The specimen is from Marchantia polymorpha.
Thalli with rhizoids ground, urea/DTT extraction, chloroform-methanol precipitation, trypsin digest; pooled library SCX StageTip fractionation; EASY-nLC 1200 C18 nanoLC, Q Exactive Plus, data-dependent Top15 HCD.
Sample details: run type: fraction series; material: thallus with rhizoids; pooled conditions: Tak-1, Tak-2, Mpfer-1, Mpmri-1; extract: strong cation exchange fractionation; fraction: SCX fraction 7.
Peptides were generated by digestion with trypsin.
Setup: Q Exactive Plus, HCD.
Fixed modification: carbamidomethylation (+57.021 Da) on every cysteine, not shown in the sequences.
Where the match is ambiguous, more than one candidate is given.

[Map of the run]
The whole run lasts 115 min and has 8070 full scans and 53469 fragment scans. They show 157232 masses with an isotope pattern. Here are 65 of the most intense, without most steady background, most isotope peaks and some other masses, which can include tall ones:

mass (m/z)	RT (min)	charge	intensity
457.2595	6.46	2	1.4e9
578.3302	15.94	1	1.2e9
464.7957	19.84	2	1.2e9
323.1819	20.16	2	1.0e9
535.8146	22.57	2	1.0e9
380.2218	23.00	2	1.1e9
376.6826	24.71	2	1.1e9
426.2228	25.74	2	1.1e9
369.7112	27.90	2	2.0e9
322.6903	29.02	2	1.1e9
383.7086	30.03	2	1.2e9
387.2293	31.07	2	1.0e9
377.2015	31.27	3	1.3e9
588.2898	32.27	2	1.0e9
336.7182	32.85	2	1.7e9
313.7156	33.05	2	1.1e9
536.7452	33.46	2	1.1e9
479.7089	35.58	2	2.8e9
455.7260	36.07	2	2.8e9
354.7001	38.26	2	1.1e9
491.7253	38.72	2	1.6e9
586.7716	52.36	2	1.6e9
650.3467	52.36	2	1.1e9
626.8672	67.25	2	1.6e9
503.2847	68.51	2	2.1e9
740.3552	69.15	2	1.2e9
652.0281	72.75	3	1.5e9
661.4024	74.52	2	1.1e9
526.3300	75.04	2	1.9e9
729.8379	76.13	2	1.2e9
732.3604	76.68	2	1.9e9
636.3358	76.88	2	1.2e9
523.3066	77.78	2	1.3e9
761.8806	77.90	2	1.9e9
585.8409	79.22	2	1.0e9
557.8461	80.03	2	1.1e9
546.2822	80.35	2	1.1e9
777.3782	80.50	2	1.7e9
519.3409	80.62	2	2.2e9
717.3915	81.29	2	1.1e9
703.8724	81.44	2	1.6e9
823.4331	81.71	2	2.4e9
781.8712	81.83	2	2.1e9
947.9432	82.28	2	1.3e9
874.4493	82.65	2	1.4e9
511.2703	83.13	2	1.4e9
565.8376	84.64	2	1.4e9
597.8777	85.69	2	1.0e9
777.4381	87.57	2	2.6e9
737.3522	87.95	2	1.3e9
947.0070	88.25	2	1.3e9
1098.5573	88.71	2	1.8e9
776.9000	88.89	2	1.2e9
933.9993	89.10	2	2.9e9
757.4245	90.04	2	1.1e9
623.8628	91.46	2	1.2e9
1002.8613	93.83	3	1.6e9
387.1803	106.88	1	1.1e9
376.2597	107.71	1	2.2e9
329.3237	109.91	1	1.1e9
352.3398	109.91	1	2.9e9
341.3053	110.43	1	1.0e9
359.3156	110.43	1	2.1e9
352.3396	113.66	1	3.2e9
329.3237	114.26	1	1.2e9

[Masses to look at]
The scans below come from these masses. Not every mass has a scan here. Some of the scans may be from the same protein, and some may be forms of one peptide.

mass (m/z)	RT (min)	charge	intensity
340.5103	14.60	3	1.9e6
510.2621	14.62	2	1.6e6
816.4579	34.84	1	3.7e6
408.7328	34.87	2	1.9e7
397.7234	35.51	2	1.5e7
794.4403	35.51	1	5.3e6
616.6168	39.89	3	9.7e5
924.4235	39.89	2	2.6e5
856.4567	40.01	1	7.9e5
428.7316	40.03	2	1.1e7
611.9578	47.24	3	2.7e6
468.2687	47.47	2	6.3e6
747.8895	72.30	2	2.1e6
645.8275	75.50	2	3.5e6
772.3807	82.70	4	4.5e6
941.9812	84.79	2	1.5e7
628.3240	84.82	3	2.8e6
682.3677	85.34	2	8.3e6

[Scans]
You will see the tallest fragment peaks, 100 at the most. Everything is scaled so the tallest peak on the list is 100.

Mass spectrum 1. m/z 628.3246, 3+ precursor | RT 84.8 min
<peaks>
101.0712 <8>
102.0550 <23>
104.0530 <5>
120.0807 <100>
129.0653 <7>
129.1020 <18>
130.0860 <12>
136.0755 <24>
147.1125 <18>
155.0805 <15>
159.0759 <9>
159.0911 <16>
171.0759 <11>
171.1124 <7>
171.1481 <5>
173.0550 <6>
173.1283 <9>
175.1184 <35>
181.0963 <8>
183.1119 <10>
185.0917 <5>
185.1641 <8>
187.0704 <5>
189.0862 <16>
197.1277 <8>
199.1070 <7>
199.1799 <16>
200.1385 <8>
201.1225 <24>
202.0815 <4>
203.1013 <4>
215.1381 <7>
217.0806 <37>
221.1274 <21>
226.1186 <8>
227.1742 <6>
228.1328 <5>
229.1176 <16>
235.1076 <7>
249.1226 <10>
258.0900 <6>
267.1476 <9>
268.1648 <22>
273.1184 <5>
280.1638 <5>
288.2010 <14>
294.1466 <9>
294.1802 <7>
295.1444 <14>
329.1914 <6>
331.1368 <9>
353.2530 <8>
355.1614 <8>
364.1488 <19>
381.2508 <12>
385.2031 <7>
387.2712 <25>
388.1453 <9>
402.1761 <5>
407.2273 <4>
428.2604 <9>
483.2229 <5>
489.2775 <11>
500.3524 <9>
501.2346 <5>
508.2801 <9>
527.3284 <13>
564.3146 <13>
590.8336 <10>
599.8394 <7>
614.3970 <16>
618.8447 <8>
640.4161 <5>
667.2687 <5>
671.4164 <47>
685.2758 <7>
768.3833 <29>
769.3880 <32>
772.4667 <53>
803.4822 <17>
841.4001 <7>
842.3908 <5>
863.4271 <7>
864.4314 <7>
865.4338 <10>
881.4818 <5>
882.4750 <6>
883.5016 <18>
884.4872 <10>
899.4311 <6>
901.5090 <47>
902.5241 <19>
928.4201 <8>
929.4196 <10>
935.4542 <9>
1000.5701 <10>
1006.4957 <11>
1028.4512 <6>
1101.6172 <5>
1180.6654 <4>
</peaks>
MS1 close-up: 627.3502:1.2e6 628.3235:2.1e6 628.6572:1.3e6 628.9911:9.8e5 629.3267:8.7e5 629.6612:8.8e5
Peptide call: TDFFSSPTVETGNIVIR
Reliability: high
Source protein: Fe2OG dioxygenase domain-containing protein (AXG93_1200s1050, A0A176WLI5)
What each peak is: imm(E) 102.0550, imm(F) 120.0807, y1 175.1184, a2 189.0862, b2 217.0806, internal TGN 273.1184, y2 288.2010, b3 364.1488, internal SPTV 385.2031, y3 387.2712, y4 500.3524, y11-H2O++ 590.8336, y11++ 599.8394, y5 614.3970, b6-H2O 667.2687, y6 671.4164, b6 685.2758, y7 772.4667, y8-H2O 883.5016, y8-NH3 884.4872, y8 901.5090, y9 1000.5701, y10 1101.6172, y11-H2O 1180.6654

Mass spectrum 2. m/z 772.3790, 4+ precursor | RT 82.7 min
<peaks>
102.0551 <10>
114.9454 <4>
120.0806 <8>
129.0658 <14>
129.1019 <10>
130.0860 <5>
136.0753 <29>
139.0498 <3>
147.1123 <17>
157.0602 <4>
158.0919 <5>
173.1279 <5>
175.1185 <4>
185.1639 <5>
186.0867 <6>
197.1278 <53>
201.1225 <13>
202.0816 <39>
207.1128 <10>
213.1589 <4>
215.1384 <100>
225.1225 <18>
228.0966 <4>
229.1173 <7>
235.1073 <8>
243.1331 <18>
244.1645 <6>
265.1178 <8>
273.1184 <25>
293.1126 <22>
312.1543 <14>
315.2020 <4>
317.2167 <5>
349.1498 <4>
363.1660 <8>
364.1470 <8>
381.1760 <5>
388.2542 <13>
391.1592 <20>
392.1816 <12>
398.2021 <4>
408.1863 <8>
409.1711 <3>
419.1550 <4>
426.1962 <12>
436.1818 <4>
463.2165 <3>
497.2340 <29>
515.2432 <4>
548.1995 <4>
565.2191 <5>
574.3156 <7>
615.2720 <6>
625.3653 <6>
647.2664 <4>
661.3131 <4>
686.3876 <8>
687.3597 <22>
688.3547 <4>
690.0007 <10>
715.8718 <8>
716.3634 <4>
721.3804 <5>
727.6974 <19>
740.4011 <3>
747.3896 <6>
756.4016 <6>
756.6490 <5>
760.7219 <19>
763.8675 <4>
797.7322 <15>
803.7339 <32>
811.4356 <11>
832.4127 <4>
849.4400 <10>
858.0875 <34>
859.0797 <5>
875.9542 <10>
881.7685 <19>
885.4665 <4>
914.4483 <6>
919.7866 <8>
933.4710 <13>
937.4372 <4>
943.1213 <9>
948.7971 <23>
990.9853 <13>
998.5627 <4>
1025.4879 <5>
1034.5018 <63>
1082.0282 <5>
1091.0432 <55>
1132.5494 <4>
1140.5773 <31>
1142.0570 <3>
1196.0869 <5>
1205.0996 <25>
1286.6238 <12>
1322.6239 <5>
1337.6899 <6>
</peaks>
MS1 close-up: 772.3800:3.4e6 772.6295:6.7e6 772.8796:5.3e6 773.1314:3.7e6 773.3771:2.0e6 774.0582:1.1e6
Peptide call: EISNAYEVLSDDEKRPLYDQFGEAGIK
Reliability: high
Source protein: J domain-containing protein (MARPO_0030s0106, A0A2R6X8E2)
What each peak is: a1 102.0551, imm(F) 120.0806, internal AG 129.0658, y1-H2O 129.1019, y1-NH3 130.0860, imm(Y) 136.0753, y1 147.1123, internal NA-CO 158.0919, internal IS-CO 173.1279, internal VL-CO 185.1639, internal NA 186.0867, internal IS 201.1225, internal SN 202.0816, internal AY-CO 207.1128, internal VL 213.1589, a2 215.1384, b2-H2O 225.1225, internal EV 229.1173, internal AY 235.1073, b2 243.1331, internal YE-CO 265.1178, internal SNA 273.1184, internal YE 293.1126, b3-H2O 312.1543, y3 317.2167, internal NAY 349.1498, internal AYE 364.1470, y4 388.2542, internal DQF 391.1592, internal YEV 392.1816, b4-H2O 426.1962, internal SNAY 436.1818, internal AYEV 463.2165, b5-H2O 497.2340, b5 515.2432, y6 574.3156, y18+++ 690.0007, y7 721.3804, y19+++ 727.6974, y13++ 747.3896, y20+++ 760.7219, y21+++ 803.7339, y14++ 811.4356, y8-NH3 832.4127, y8 849.4400, y22+++ 858.0875, y15++ 875.9542, y23+++ 881.7685, y24+++ 919.7866, y16++ 933.4710, y25+++ 948.7971, y17++ 990.9853, y18-H2O++ 1025.4879, y18++ 1034.5018, y19-H2O++ 1082.0282, y19++ 1091.0432, y20++ 1140.5773, y21-H2O++ 1196.0869, y21++ 1205.0996, y22++ 1286.6238

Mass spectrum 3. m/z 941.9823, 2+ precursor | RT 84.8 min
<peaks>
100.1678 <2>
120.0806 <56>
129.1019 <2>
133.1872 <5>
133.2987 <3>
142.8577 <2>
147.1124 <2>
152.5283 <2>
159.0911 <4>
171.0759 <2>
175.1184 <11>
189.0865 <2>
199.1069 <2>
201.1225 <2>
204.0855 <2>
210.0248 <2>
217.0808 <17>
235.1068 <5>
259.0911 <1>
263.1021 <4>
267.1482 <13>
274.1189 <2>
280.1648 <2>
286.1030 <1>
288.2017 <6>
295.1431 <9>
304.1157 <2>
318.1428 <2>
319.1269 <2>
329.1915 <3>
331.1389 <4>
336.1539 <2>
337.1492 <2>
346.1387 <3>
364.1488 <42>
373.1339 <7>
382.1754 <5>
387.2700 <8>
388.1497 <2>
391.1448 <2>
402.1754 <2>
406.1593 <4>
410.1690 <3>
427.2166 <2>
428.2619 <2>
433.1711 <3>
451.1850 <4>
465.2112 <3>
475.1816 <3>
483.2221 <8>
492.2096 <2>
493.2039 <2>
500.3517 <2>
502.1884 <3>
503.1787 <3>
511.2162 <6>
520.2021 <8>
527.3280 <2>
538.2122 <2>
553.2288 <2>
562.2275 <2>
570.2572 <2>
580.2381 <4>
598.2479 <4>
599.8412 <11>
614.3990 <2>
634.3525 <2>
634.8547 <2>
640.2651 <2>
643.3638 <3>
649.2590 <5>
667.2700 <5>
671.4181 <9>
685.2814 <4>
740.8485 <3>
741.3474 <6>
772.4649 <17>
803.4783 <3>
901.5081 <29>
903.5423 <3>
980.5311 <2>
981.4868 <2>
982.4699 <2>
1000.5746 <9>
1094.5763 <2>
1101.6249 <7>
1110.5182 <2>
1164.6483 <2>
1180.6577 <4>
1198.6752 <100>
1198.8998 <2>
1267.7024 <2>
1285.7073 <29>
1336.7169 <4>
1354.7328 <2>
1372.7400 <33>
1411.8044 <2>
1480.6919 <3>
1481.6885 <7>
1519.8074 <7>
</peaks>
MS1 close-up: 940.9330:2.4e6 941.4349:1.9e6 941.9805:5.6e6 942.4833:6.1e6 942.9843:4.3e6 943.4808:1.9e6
The same neutral mass as scan 1, at another charge and at about the same time. Shared peaks include scan 1's y4, y5, y6, y7, y8, y9, y10 and y11++.
Peptide call: TDFFSSPTVETGNIVIR
Reliability: high
Source protein: Fe2OG dioxygenase domain-containing protein (AXG93_1200s1050, A0A176WLI5)
What each peak is: imm(F) 120.0806, y1 175.1184, a2 189.0865, internal PT 199.1069, internal TV 201.1225, b2 217.0808, internal FS 235.1068, internal DF 263.1021, internal FF-CO 267.1482, y2 288.2017, internal FF 295.1431, a3 336.1539, b3-H2O 346.1387, b3 364.1488, internal FFS 382.1754, y3 387.2700, internal DFF 410.1690, internal PTVE 427.2166, a4 483.2221, b4-H2O 493.2039, y4 500.3517, b4 511.2162, a5 570.2572, b5-H2O 580.2381, b5 598.2479, y11++ 599.8412, y5 614.3990, y12-H2O++ 634.3525, y12-H2O++ 13C 634.8547, b6-H2O 667.2700, y6 671.4181, b6 685.2814, y7 772.4649, y8 901.5081, y9 1000.5746, y10 1101.6249, y11-H2O 1180.6577, y11 1198.6752, y12-H2O 1267.7024, y12 1285.7073, y13-H2O 1354.7328, y13 1372.7400, y14 1519.8074

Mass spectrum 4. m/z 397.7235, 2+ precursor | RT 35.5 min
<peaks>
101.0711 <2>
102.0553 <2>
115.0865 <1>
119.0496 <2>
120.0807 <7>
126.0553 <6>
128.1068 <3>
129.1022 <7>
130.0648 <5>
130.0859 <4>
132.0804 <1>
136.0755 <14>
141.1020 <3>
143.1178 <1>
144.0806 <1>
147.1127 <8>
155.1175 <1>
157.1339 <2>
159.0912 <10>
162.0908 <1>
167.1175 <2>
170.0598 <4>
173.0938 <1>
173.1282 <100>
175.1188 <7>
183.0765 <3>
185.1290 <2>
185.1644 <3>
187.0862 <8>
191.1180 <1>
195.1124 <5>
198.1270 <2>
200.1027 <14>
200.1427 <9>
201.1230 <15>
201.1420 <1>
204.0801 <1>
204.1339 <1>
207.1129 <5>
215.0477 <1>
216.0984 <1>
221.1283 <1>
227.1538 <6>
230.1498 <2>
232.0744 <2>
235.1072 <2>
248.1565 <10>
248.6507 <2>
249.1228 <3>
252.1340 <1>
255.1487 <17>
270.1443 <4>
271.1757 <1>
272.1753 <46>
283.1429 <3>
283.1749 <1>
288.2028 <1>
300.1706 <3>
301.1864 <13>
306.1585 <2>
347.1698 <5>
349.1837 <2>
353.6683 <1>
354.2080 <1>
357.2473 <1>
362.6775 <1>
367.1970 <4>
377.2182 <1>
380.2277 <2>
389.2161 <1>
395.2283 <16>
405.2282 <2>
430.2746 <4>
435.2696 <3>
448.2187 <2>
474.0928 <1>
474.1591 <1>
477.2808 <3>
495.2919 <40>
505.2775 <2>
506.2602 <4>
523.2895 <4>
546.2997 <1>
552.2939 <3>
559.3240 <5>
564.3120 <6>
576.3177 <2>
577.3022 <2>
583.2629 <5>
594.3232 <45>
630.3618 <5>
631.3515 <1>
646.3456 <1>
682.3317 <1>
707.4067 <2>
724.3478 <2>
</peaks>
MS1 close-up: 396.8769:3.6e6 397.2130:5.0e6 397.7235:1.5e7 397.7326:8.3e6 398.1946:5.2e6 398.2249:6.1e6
Peptide call: SLAQFTK
Reliability: high
Source protein: chlorophyll(ide) b reductase (Mp_4g15720, A0AAF6BAA3)
What each peak is: imm(Q) 101.0711, imm(F) 120.0807, y1-H2O 129.1022, y1-NH3 130.0859, y1 147.1127, a2 173.1282, b2 201.1230, y2-H2O 230.1498, internal AQF 347.1698, y6++ 354.2080, y3-H2O 377.2182, y3 395.2283, internal AQFT 448.2187, y4-H2O 505.2775, y4-NH3 506.2602, y4 523.2895, y5-H2O 576.3177, y5-NH3 577.3022, y5 594.3232, y6 707.4067

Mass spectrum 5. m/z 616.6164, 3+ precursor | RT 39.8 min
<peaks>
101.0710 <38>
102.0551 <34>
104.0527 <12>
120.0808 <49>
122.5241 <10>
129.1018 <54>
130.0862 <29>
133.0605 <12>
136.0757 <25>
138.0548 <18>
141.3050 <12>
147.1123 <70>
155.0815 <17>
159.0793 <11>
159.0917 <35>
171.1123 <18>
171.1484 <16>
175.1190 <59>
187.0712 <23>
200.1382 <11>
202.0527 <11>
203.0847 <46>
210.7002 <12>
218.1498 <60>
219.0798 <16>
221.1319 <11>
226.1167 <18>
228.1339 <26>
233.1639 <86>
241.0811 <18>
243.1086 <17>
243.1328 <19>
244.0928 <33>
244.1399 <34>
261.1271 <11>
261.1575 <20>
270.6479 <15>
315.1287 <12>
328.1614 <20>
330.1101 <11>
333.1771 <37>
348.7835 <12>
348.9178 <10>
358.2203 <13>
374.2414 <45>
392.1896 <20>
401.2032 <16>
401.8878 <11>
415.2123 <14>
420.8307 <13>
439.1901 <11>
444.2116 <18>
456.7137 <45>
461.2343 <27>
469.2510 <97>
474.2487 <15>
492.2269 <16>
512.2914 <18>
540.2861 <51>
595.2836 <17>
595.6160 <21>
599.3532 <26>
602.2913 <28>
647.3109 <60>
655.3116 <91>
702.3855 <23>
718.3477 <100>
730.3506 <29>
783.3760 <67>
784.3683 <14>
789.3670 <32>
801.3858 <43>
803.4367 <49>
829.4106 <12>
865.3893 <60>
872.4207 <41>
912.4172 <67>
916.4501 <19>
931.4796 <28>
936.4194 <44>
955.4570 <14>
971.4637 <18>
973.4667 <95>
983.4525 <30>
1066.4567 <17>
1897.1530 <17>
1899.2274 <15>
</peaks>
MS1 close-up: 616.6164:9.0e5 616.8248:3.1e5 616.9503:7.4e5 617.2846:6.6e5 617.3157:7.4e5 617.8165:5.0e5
Peptide call: RSPQADQEAM[Oxidation]AWQDAK
Reliability: high
Source protein: PI-PLC Y-box domain-containing protein (AXG93_2423s1040, A0A176VNN2)
What each peak is: imm(Q) 101.0710, imm(E) 102.0551, imm(M) 104.0527, y1-H2O 129.1018, y1-NH3 130.0862, y1 147.1123, imm(W) 159.0917, internal AD 187.0712, y2-H2O 200.1382, y2 218.1498, internal AM[Oxidation] 219.0798, internal PQ 226.1167, internal DQ 244.0928, b2 244.1399, b5++ 270.6479, internal QAD 315.1287, b6++ 328.1614, y3 333.1771, b7++ 392.1896, y4-NH3 444.2116, b8++ 456.7137, y4 461.2343, b4 469.2510, b9++ 492.2269, a5 512.2914, b5 540.2861, precursor-CH4SO+++ 595.2836, precursor-CH4SO+++ 13C 595.6160, y5 647.3109, b6 655.3116, y6 718.3477, b7 783.3760, y7-CH4SO 801.3858, y7 865.3893, y8-CH4SO 872.4207, b8 912.4172, y8 936.4194, a9 955.4570, b9 983.4525
Looks chimeric with: MAVQTAQTGGLR (2+), giving y1 175.1190, b2 203.0847, b6 602.2913, y7 702.3855, b7 730.3506, y8 803.4367

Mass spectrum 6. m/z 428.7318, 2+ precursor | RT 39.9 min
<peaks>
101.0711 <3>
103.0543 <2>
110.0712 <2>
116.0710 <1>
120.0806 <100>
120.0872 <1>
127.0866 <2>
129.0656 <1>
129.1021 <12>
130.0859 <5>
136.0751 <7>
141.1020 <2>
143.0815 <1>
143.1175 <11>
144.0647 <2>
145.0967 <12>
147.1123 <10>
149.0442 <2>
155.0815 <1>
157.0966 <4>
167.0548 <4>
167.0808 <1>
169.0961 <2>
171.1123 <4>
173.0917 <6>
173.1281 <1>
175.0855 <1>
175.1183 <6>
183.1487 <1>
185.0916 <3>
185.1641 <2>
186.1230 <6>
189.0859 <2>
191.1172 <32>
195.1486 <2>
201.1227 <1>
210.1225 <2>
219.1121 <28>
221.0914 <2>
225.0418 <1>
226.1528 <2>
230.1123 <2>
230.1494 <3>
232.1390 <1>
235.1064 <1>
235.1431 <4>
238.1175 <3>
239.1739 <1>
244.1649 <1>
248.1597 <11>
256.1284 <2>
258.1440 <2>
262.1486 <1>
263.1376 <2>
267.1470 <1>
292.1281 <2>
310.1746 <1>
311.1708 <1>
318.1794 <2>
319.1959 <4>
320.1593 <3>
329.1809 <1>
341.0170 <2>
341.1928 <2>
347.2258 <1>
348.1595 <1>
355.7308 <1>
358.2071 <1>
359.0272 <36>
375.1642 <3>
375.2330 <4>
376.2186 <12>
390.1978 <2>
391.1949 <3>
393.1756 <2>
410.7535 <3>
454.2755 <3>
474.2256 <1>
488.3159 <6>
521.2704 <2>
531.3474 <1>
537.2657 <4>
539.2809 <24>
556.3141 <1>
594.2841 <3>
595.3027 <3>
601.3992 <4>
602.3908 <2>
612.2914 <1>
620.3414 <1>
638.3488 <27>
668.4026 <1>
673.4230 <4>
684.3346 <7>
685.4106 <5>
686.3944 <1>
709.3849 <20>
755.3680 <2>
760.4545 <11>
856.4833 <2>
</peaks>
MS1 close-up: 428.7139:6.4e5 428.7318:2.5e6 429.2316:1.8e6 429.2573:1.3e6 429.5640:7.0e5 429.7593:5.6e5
Peptide call: FAVYGATK
Reliability: high
Source protein: chlorophyll(ide) b reductase (Mp_4g15720, A0AAF6BAA3)
What each peak is: internal GA-CO 101.0711, imm(F) 120.0806, internal GA 129.0656, y1-H2O 129.1021, y1-NH3 130.0859, imm(Y) 136.0751, internal AV-CO 143.1175, internal AT-CO 145.0967, y1 147.1123, internal AT-H2O 155.0815, internal AV 171.1123, internal AT 173.0917, a2 191.1172, b2 219.1121, internal YG 221.0914, internal GAT 230.1123, y2-H2O 230.1494, internal VY-CO 235.1431, y2 248.1597, internal VY 263.1376, internal YGA 292.1281, b3 318.1794, y3 319.1959, internal VYG 320.1593, y4-H2O 358.2071, y4 376.2186, internal AVYG 391.1949, internal YGAT 393.1756, y5-H2O 521.2704, y5 539.2809, y6-H2O 620.3414, y6 638.3488, y7 709.3849

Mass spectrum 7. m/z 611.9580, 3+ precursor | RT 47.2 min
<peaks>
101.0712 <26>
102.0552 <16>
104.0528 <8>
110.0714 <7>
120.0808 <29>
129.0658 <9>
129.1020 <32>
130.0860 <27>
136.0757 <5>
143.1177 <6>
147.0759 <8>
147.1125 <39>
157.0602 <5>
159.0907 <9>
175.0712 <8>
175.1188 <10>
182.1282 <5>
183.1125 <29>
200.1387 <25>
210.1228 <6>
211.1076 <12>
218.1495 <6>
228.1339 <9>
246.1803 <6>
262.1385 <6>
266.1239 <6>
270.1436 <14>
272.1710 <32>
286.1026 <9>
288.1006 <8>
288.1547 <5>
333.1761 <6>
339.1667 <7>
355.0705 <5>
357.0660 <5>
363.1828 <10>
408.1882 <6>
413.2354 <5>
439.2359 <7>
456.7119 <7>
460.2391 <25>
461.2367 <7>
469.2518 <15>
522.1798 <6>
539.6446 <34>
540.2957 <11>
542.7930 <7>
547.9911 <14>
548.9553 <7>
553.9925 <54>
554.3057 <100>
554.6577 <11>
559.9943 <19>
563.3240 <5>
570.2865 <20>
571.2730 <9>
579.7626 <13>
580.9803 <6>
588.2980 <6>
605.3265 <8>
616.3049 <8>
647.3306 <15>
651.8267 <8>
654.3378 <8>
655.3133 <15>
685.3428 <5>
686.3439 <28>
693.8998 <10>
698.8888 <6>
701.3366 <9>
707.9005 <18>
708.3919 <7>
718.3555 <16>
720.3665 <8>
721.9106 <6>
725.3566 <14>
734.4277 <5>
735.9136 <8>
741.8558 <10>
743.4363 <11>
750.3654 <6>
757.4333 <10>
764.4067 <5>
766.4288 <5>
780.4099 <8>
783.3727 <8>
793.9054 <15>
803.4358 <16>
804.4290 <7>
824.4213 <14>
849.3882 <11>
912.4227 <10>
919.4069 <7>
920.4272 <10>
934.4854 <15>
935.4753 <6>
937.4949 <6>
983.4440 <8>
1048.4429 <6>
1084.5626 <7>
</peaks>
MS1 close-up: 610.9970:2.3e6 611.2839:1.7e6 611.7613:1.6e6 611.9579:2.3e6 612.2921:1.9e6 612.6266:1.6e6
Peptide call: RSPQADQEAMAWQDAK isolated at M+2
Reliability: fairly high
Source protein: PI-PLC Y-box domain-containing protein (AXG93_2423s1040, A0A176VNN2)
What each peak is: imm(Q) 101.0712, imm(E) 102.0552, imm(M) 104.0528, y1-H2O 129.1020, y1-NH3 130.0860, y1 147.1125, imm(W) 159.0907, y2-H2O 200.1387, y2 218.1495, b5-NH3++ 262.1385, y3 333.1761, b8++ 456.7119, y4 461.2367, b4 469.2518, b5 540.2957, b6 655.3133, y6 718.3555, b7 783.3727, y7 849.3882, b8 912.4227, y8 920.4272, b9 983.4440

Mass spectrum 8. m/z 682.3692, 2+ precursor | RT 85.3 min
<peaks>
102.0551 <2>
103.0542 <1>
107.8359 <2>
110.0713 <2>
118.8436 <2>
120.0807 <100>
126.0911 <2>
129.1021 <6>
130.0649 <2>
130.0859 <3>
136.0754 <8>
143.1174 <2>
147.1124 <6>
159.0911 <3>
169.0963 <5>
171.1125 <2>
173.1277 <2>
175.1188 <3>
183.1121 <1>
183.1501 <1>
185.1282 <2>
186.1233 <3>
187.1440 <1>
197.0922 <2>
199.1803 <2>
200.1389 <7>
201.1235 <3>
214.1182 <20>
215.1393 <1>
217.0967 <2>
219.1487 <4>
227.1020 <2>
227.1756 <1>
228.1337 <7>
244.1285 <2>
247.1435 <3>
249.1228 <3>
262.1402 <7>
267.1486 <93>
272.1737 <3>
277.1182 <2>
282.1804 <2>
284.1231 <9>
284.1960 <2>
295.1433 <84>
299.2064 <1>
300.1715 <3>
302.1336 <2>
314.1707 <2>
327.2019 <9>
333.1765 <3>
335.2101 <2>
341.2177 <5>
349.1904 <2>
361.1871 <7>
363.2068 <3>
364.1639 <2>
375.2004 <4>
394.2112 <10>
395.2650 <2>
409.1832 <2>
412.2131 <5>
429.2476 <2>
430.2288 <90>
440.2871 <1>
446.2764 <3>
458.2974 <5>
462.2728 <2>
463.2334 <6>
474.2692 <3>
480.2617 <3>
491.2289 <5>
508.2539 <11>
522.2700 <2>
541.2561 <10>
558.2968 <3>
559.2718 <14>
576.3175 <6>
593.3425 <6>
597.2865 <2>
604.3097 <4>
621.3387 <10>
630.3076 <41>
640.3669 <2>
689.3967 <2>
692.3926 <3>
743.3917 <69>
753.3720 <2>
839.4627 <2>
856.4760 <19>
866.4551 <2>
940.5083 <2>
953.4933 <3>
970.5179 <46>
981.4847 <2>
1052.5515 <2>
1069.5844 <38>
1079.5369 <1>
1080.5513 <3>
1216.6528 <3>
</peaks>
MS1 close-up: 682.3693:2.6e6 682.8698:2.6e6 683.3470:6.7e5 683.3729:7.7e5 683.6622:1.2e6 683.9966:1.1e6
Peptide call: FFVNILAEPADK
Reliability: high
Source protein: chlorophyll(ide) b reductase (Mp_4g15720, A0AAF6BAA3)
What each peak is: imm(E) 102.0551, imm(F) 120.0807, y1-H2O 129.1021, y1-NH3 130.0859, y1 147.1124, internal PA 169.0963, internal LA 185.1282, internal VN-CO 186.1233, internal IL-CO 199.1803, internal NI-CO 200.1389, internal VN 214.1182, internal FV-CO 219.1487, internal EP 227.1020, internal IL 227.1756, internal NI 228.1337, y2-H2O 244.1285, internal FV 247.1435, y2 262.1402, a2 267.1486, internal PAD 284.1231, b2 295.1433, internal LAE 314.1707, internal VNI 327.2019, y3 333.1765, internal NIL 341.2177, internal FVN 361.1871, b3 394.2112, y4 430.2288, internal VNIL 440.2871, internal FVNI 474.2692, a4 480.2617, b4-NH3 491.2289, b4 508.2539, y5-H2O 541.2561, y5 559.2718, a5 593.3425, b5-NH3 604.3097, b5 621.3387, y6 630.3076, y7 743.3917, y8 856.4760, y9-NH3 953.4933, y9 970.5179, y10-NH3 1052.5515, y10 1069.5844, y11 1216.6528
Looks chimeric with: FFETFAYPLTK (2+), giving y4 458.2974, y6 692.3926, y7 839.4627, y8 940.5083

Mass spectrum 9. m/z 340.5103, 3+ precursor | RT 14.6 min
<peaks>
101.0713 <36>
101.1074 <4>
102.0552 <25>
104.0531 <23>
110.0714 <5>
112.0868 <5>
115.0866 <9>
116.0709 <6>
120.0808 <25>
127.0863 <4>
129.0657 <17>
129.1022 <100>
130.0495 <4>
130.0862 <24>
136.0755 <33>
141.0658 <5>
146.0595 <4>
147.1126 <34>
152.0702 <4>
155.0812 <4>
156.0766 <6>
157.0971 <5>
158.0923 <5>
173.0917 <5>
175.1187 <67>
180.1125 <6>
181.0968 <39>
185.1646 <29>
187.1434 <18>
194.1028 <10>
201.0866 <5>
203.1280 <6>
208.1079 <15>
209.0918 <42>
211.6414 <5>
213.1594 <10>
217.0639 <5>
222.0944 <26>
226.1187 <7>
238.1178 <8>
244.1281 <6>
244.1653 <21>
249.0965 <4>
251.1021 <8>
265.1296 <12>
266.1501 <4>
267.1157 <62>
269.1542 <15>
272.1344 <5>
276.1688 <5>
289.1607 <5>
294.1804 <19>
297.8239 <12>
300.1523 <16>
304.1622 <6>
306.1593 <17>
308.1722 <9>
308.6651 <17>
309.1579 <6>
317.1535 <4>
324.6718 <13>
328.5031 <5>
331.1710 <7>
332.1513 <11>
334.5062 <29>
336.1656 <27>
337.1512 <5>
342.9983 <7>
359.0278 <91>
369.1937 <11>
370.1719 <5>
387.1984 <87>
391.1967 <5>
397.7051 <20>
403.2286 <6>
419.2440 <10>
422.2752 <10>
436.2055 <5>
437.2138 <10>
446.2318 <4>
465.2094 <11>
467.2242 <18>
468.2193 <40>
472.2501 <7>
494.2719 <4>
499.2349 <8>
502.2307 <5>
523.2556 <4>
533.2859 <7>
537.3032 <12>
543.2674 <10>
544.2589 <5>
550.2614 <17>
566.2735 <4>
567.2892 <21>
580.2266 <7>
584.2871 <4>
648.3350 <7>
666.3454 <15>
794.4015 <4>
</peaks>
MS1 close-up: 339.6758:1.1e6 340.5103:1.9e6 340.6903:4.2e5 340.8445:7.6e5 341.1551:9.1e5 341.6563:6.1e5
Peptide call: QPGAEDKFK
Reliability: high
Source protein: J domain-containing protein (MARPO_0030s0106, A0A2R6X8E2)
What each peak is: a1 101.0713, imm(K) 101.1074, imm(E) 102.0552, imm(F) 120.0808, y1-H2O 129.1022, y1-NH3 130.0862, y1 147.1126, y3-NH3++ 203.1280, b2-H2O 208.1079, b2-NH3 209.0918, y3++ 211.6414, b2 226.1187, b3-H2O 265.1296, y4++ 269.1542, y2-H2O 276.1688, y2 294.1804, y8+++ 297.8239, y5-H2O++ 324.6718, precursor-H2O+++ 334.5062, b4-H2O 336.1656, b4-NH3 337.1512, y6++ 369.1937, internal DKF 391.1967, y7++ 397.7051, y3 422.2752, y8++ 446.2318, b5-H2O 465.2094, y4 537.3032, y5-H2O 648.3350, y5 666.3454, y7 794.4015

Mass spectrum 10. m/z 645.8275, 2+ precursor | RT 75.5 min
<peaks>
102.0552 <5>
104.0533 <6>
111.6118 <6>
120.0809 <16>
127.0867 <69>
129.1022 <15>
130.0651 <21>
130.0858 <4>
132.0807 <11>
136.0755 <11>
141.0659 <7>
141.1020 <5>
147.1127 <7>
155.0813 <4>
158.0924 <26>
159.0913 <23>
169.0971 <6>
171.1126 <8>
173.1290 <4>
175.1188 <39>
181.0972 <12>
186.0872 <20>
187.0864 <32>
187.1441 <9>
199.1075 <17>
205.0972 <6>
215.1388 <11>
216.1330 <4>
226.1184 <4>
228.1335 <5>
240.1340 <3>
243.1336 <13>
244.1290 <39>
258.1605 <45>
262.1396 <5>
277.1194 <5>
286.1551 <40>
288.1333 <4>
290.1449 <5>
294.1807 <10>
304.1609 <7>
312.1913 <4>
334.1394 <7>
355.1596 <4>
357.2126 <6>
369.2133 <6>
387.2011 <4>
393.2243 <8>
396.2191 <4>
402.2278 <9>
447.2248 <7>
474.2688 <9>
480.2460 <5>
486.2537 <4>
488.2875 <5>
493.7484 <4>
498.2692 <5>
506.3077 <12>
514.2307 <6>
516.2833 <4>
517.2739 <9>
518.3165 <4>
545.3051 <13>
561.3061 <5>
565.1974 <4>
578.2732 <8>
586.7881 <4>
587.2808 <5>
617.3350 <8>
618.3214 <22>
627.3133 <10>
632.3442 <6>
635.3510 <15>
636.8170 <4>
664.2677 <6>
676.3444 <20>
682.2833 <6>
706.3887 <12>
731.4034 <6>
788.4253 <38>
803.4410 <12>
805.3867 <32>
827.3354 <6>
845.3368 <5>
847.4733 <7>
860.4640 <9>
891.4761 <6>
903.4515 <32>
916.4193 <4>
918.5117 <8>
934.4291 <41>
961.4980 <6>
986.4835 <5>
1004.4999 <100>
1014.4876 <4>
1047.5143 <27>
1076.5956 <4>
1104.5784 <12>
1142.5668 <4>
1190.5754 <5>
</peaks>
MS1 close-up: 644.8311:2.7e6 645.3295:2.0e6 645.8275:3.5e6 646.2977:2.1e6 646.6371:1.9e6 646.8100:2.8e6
Peptide call: SGVLEEMAAVER
Reliability: fairly high
Source protein: PI-PLC Y-box domain-containing protein (AXG93_2423s1040, A0A176VNN2)
What each peak is: imm(E) 102.0552, imm(M) 104.0533, y1-NH3 158.0924, y1 175.1188, a3 216.1330, b3-H2O 226.1184, b3 244.1290, y2 304.1609, b4 357.2126, y4 474.2688, b5 486.2537, y5 545.3051, precursor-H2O++ 636.8170, y6 676.3444, y7 805.3867, y8-H2O 916.4193, y8 934.4291, y9 1047.5143

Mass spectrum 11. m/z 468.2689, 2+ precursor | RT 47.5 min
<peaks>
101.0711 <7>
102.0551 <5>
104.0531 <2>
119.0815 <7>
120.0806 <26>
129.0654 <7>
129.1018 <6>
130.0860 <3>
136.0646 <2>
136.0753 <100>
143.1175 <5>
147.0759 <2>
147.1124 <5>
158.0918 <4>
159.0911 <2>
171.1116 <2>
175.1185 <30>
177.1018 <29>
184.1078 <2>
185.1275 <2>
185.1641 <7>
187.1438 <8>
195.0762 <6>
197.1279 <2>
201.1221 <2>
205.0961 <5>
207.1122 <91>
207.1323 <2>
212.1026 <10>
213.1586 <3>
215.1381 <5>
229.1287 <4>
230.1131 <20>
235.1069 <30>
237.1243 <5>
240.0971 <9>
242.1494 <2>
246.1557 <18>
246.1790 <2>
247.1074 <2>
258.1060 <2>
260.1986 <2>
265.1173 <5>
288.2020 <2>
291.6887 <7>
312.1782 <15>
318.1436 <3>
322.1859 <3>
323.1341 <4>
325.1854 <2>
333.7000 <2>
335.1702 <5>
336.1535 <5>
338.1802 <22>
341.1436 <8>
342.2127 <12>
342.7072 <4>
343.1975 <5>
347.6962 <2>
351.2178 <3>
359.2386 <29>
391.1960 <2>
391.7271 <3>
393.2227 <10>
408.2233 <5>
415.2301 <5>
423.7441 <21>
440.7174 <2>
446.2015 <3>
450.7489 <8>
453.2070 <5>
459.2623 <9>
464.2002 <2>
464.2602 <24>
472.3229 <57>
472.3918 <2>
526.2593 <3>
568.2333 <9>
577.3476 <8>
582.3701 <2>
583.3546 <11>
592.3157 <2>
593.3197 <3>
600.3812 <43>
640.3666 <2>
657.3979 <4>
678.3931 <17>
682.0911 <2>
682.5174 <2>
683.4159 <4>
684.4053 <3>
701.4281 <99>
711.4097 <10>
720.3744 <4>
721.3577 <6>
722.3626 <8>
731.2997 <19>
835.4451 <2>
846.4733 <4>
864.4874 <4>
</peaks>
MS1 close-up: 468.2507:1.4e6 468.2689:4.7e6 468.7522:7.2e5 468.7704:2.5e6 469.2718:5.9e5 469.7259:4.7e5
Peptide call: AYTQILAR
Reliability: high
Source protein: chlorophyll(ide) b reductase (Mp_4g15720, A0AAF6BAA3)
What each peak is: imm(Q) 101.0711, imm(Y) 136.0753, y1-NH3 158.0918, y1 175.1185, internal LA 185.1275, a2 207.1122, internal TQ-H2O 212.1026, y2-NH3 229.1287, internal TQ 230.1131, b2 235.1069, internal YT-CO 237.1243, internal QI 242.1494, y2 246.1557, internal YT-H2O 247.1074, internal YT 265.1173, b3-H2O 318.1436, internal TQI-H2O 325.1854, b3 336.1535, y3-NH3 342.2127, y6-NH3++ 342.7072, internal TQI 343.1975, y6++ 351.2178, y3 359.2386, y7-H2O++ 423.7441, b4-H2O 446.2015, precursor-H2O++ 459.2623, y4 472.3229, y5-NH3 583.3546, y5 600.3812, y6-H2O 683.4159, y6-NH3 684.4053, y6 701.4281, y7-H2O 846.4733, y7 864.4874

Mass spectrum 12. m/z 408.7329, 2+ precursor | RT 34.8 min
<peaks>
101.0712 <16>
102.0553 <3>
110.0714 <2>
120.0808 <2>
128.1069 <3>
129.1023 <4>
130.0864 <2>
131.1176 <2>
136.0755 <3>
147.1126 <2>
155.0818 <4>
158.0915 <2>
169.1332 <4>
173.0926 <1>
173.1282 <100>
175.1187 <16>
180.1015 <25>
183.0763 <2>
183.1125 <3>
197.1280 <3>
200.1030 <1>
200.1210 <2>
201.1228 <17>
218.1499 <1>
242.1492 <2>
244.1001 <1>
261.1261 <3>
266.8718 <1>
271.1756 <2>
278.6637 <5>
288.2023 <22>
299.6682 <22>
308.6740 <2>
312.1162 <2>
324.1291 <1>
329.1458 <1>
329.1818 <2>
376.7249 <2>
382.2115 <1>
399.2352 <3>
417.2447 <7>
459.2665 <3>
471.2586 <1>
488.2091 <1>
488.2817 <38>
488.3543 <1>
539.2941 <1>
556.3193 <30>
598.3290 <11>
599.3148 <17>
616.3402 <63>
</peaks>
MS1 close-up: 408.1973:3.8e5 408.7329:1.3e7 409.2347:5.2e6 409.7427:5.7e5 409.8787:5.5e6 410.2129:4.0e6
Peptide call: SLQAELR
Reliability: high
Source protein: chlorophyll(ide) b reductase (Mp_4g15720, A0AAF6BAA3)
What each peak is: imm(Q) 101.0712, imm(E) 102.0553, y1-NH3 158.0915, a2 173.1282, y1 175.1187, b2-H2O 183.1125, internal QA 200.1030, b2 201.1228, internal LQ 242.1492, y2-NH3 271.1756, y2 288.2023, y5-H2O++ 299.6682, y5++ 308.6740, internal QAE 329.1458, b3 329.1818, b4-H2O 382.2115, y3-H2O 399.2352, y3 417.2447, y4-NH3 471.2586, y4 488.2817, y5-H2O 598.3290, y5-NH3 599.3148, y5 616.3402

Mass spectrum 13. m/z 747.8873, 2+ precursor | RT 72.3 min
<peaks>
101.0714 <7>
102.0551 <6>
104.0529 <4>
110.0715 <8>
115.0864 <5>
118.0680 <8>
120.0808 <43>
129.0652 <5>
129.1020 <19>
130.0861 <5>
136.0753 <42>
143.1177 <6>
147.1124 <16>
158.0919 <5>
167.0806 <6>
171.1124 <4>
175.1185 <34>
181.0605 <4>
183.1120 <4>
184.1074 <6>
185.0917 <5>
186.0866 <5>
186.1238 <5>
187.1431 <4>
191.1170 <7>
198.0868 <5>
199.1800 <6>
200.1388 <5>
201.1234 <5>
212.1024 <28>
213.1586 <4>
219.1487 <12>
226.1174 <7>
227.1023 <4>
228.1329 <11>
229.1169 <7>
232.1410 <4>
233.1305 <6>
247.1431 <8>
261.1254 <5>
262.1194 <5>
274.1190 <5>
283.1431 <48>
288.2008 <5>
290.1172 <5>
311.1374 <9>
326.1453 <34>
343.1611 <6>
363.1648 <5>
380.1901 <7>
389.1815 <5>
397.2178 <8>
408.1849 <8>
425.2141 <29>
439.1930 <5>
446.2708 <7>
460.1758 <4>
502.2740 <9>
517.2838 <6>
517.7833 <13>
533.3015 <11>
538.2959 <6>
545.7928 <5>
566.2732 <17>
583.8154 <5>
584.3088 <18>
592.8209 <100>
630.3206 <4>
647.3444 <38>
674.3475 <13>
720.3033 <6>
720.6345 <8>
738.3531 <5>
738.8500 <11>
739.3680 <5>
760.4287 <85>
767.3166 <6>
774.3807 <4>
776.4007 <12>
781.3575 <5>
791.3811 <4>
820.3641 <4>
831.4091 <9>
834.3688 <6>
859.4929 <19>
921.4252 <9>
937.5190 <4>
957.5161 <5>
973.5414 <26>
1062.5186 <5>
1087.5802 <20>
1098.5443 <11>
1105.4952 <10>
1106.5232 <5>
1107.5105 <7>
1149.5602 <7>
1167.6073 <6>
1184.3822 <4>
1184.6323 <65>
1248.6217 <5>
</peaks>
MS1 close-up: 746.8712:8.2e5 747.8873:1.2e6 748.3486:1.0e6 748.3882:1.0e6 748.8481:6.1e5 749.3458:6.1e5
Peptide call: FYPNNVINSGTLR
Reliability: high
Source protein: PI-PLC Y-box domain-containing protein (AXG93_2423s1040, A0A176VNN2)
What each peak is: imm(F) 120.0808, imm(Y) 136.0753, y1-NH3 158.0919, y1 175.1185, internal PN-CO 184.1074, internal IN-CO 200.1388, internal PN 212.1024, internal VI 213.1586, internal IN 228.1329, a2 283.1431, y2 288.2008, b2 311.1374, internal PNN 326.1453, a3 380.1901, b3 408.1849, internal PNNV 425.2141, y4 446.2708, y5 533.3015, internal PNNVI 538.2959, y11-H2O++ 583.8154, y11-NH3++ 584.3088, y11++ 592.8209, y6-NH3 630.3206, y6 647.3444, y12++ 674.3475, precursor-NH3++ 739.3680, y7 760.4287, b7-NH3 831.4091, y8 859.4929, y9 973.5414, y10 1087.5802, b10 1106.5232, y11-NH3 1167.6073, y11 1184.6323

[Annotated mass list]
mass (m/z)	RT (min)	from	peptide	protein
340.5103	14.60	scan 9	QPGAEDKFK	J domain-containing protein (A0A2R6X8E2)
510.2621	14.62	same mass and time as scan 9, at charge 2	QPGAEDKFK	J domain-containing protein (A0A2R6X8E2)
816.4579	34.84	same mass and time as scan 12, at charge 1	SLQAELR	chlorophyll(ide) b reductase (A0AAF6BAA3)
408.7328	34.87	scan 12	SLQAELR	chlorophyll(ide) b reductase (A0AAF6BAA3)
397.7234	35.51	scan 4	SLAQFTK	chlorophyll(ide) b reductase (A0AAF6BAA3)
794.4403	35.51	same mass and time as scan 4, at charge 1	SLAQFTK	chlorophyll(ide) b reductase (A0AAF6BAA3)
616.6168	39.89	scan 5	RSPQADQEAM[Oxidation]AWQDAK	PI-PLC Y-box domain-containing protein (A0A176VNN2)
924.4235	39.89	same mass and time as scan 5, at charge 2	RSPQADQEAM[Oxidation]AWQDAK	PI-PLC Y-box domain-containing protein (A0A176VNN2)
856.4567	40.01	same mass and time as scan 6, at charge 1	FAVYGATK	chlorophyll(ide) b reductase (A0AAF6BAA3)
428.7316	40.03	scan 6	FAVYGATK	chlorophyll(ide) b reductase (A0AAF6BAA3)
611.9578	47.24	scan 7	RSPQADQEAMAWQDAK isolated at M+2	PI-PLC Y-box domain-containing protein (A0A176VNN2)
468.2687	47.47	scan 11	AYTQILAR	chlorophyll(ide) b reductase (A0AAF6BAA3)
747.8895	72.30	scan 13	FYPNNVINSGTLR	PI-PLC Y-box domain-containing protein (A0A176VNN2)
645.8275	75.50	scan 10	SGVLEEMAAVER	PI-PLC Y-box domain-containing protein (A0A176VNN2)
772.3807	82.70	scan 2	EISNAYEVLSDDEKRPLYDQFGEAGIK	J domain-containing protein (A0A2R6X8E2)
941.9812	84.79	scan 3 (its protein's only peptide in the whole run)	TDFFSSPTVETGNIVIR	Fe2OG dioxygenase domain-containing protein (A0A176WLI5) (rests on one peptide)
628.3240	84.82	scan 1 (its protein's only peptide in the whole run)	TDFFSSPTVETGNIVIR	Fe2OG dioxygenase domain-containing protein (A0A176WLI5) (rests on one peptide)
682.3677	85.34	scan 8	FFVNILAEPADK	chlorophyll(ide) b reductase (A0AAF6BAA3)

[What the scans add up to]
- Scans 2 and 9: 2 peptides of J domain-containing protein (MARPO_0030s0106, A0A2R6X8E2). These scans cover residues 187-222 of its 600 residues.
- Scans 4, 6, 8, 11 and 12: 5 peptides of chlorophyll(ide) b reductase (Mp_4g15720, A0AAF6BAA3). These scans cover residues 247-254, 256-269, 302-313 and 344-351 of its 365 residues.
- Scans 5, 7, 10 and 13: 3 peptides of PI-PLC Y-box domain-containing protein (AXG93_2423s1040, A0A176VNN2). These scans cover residues 165-177, 279-290 and 364-379 of its 413 residues.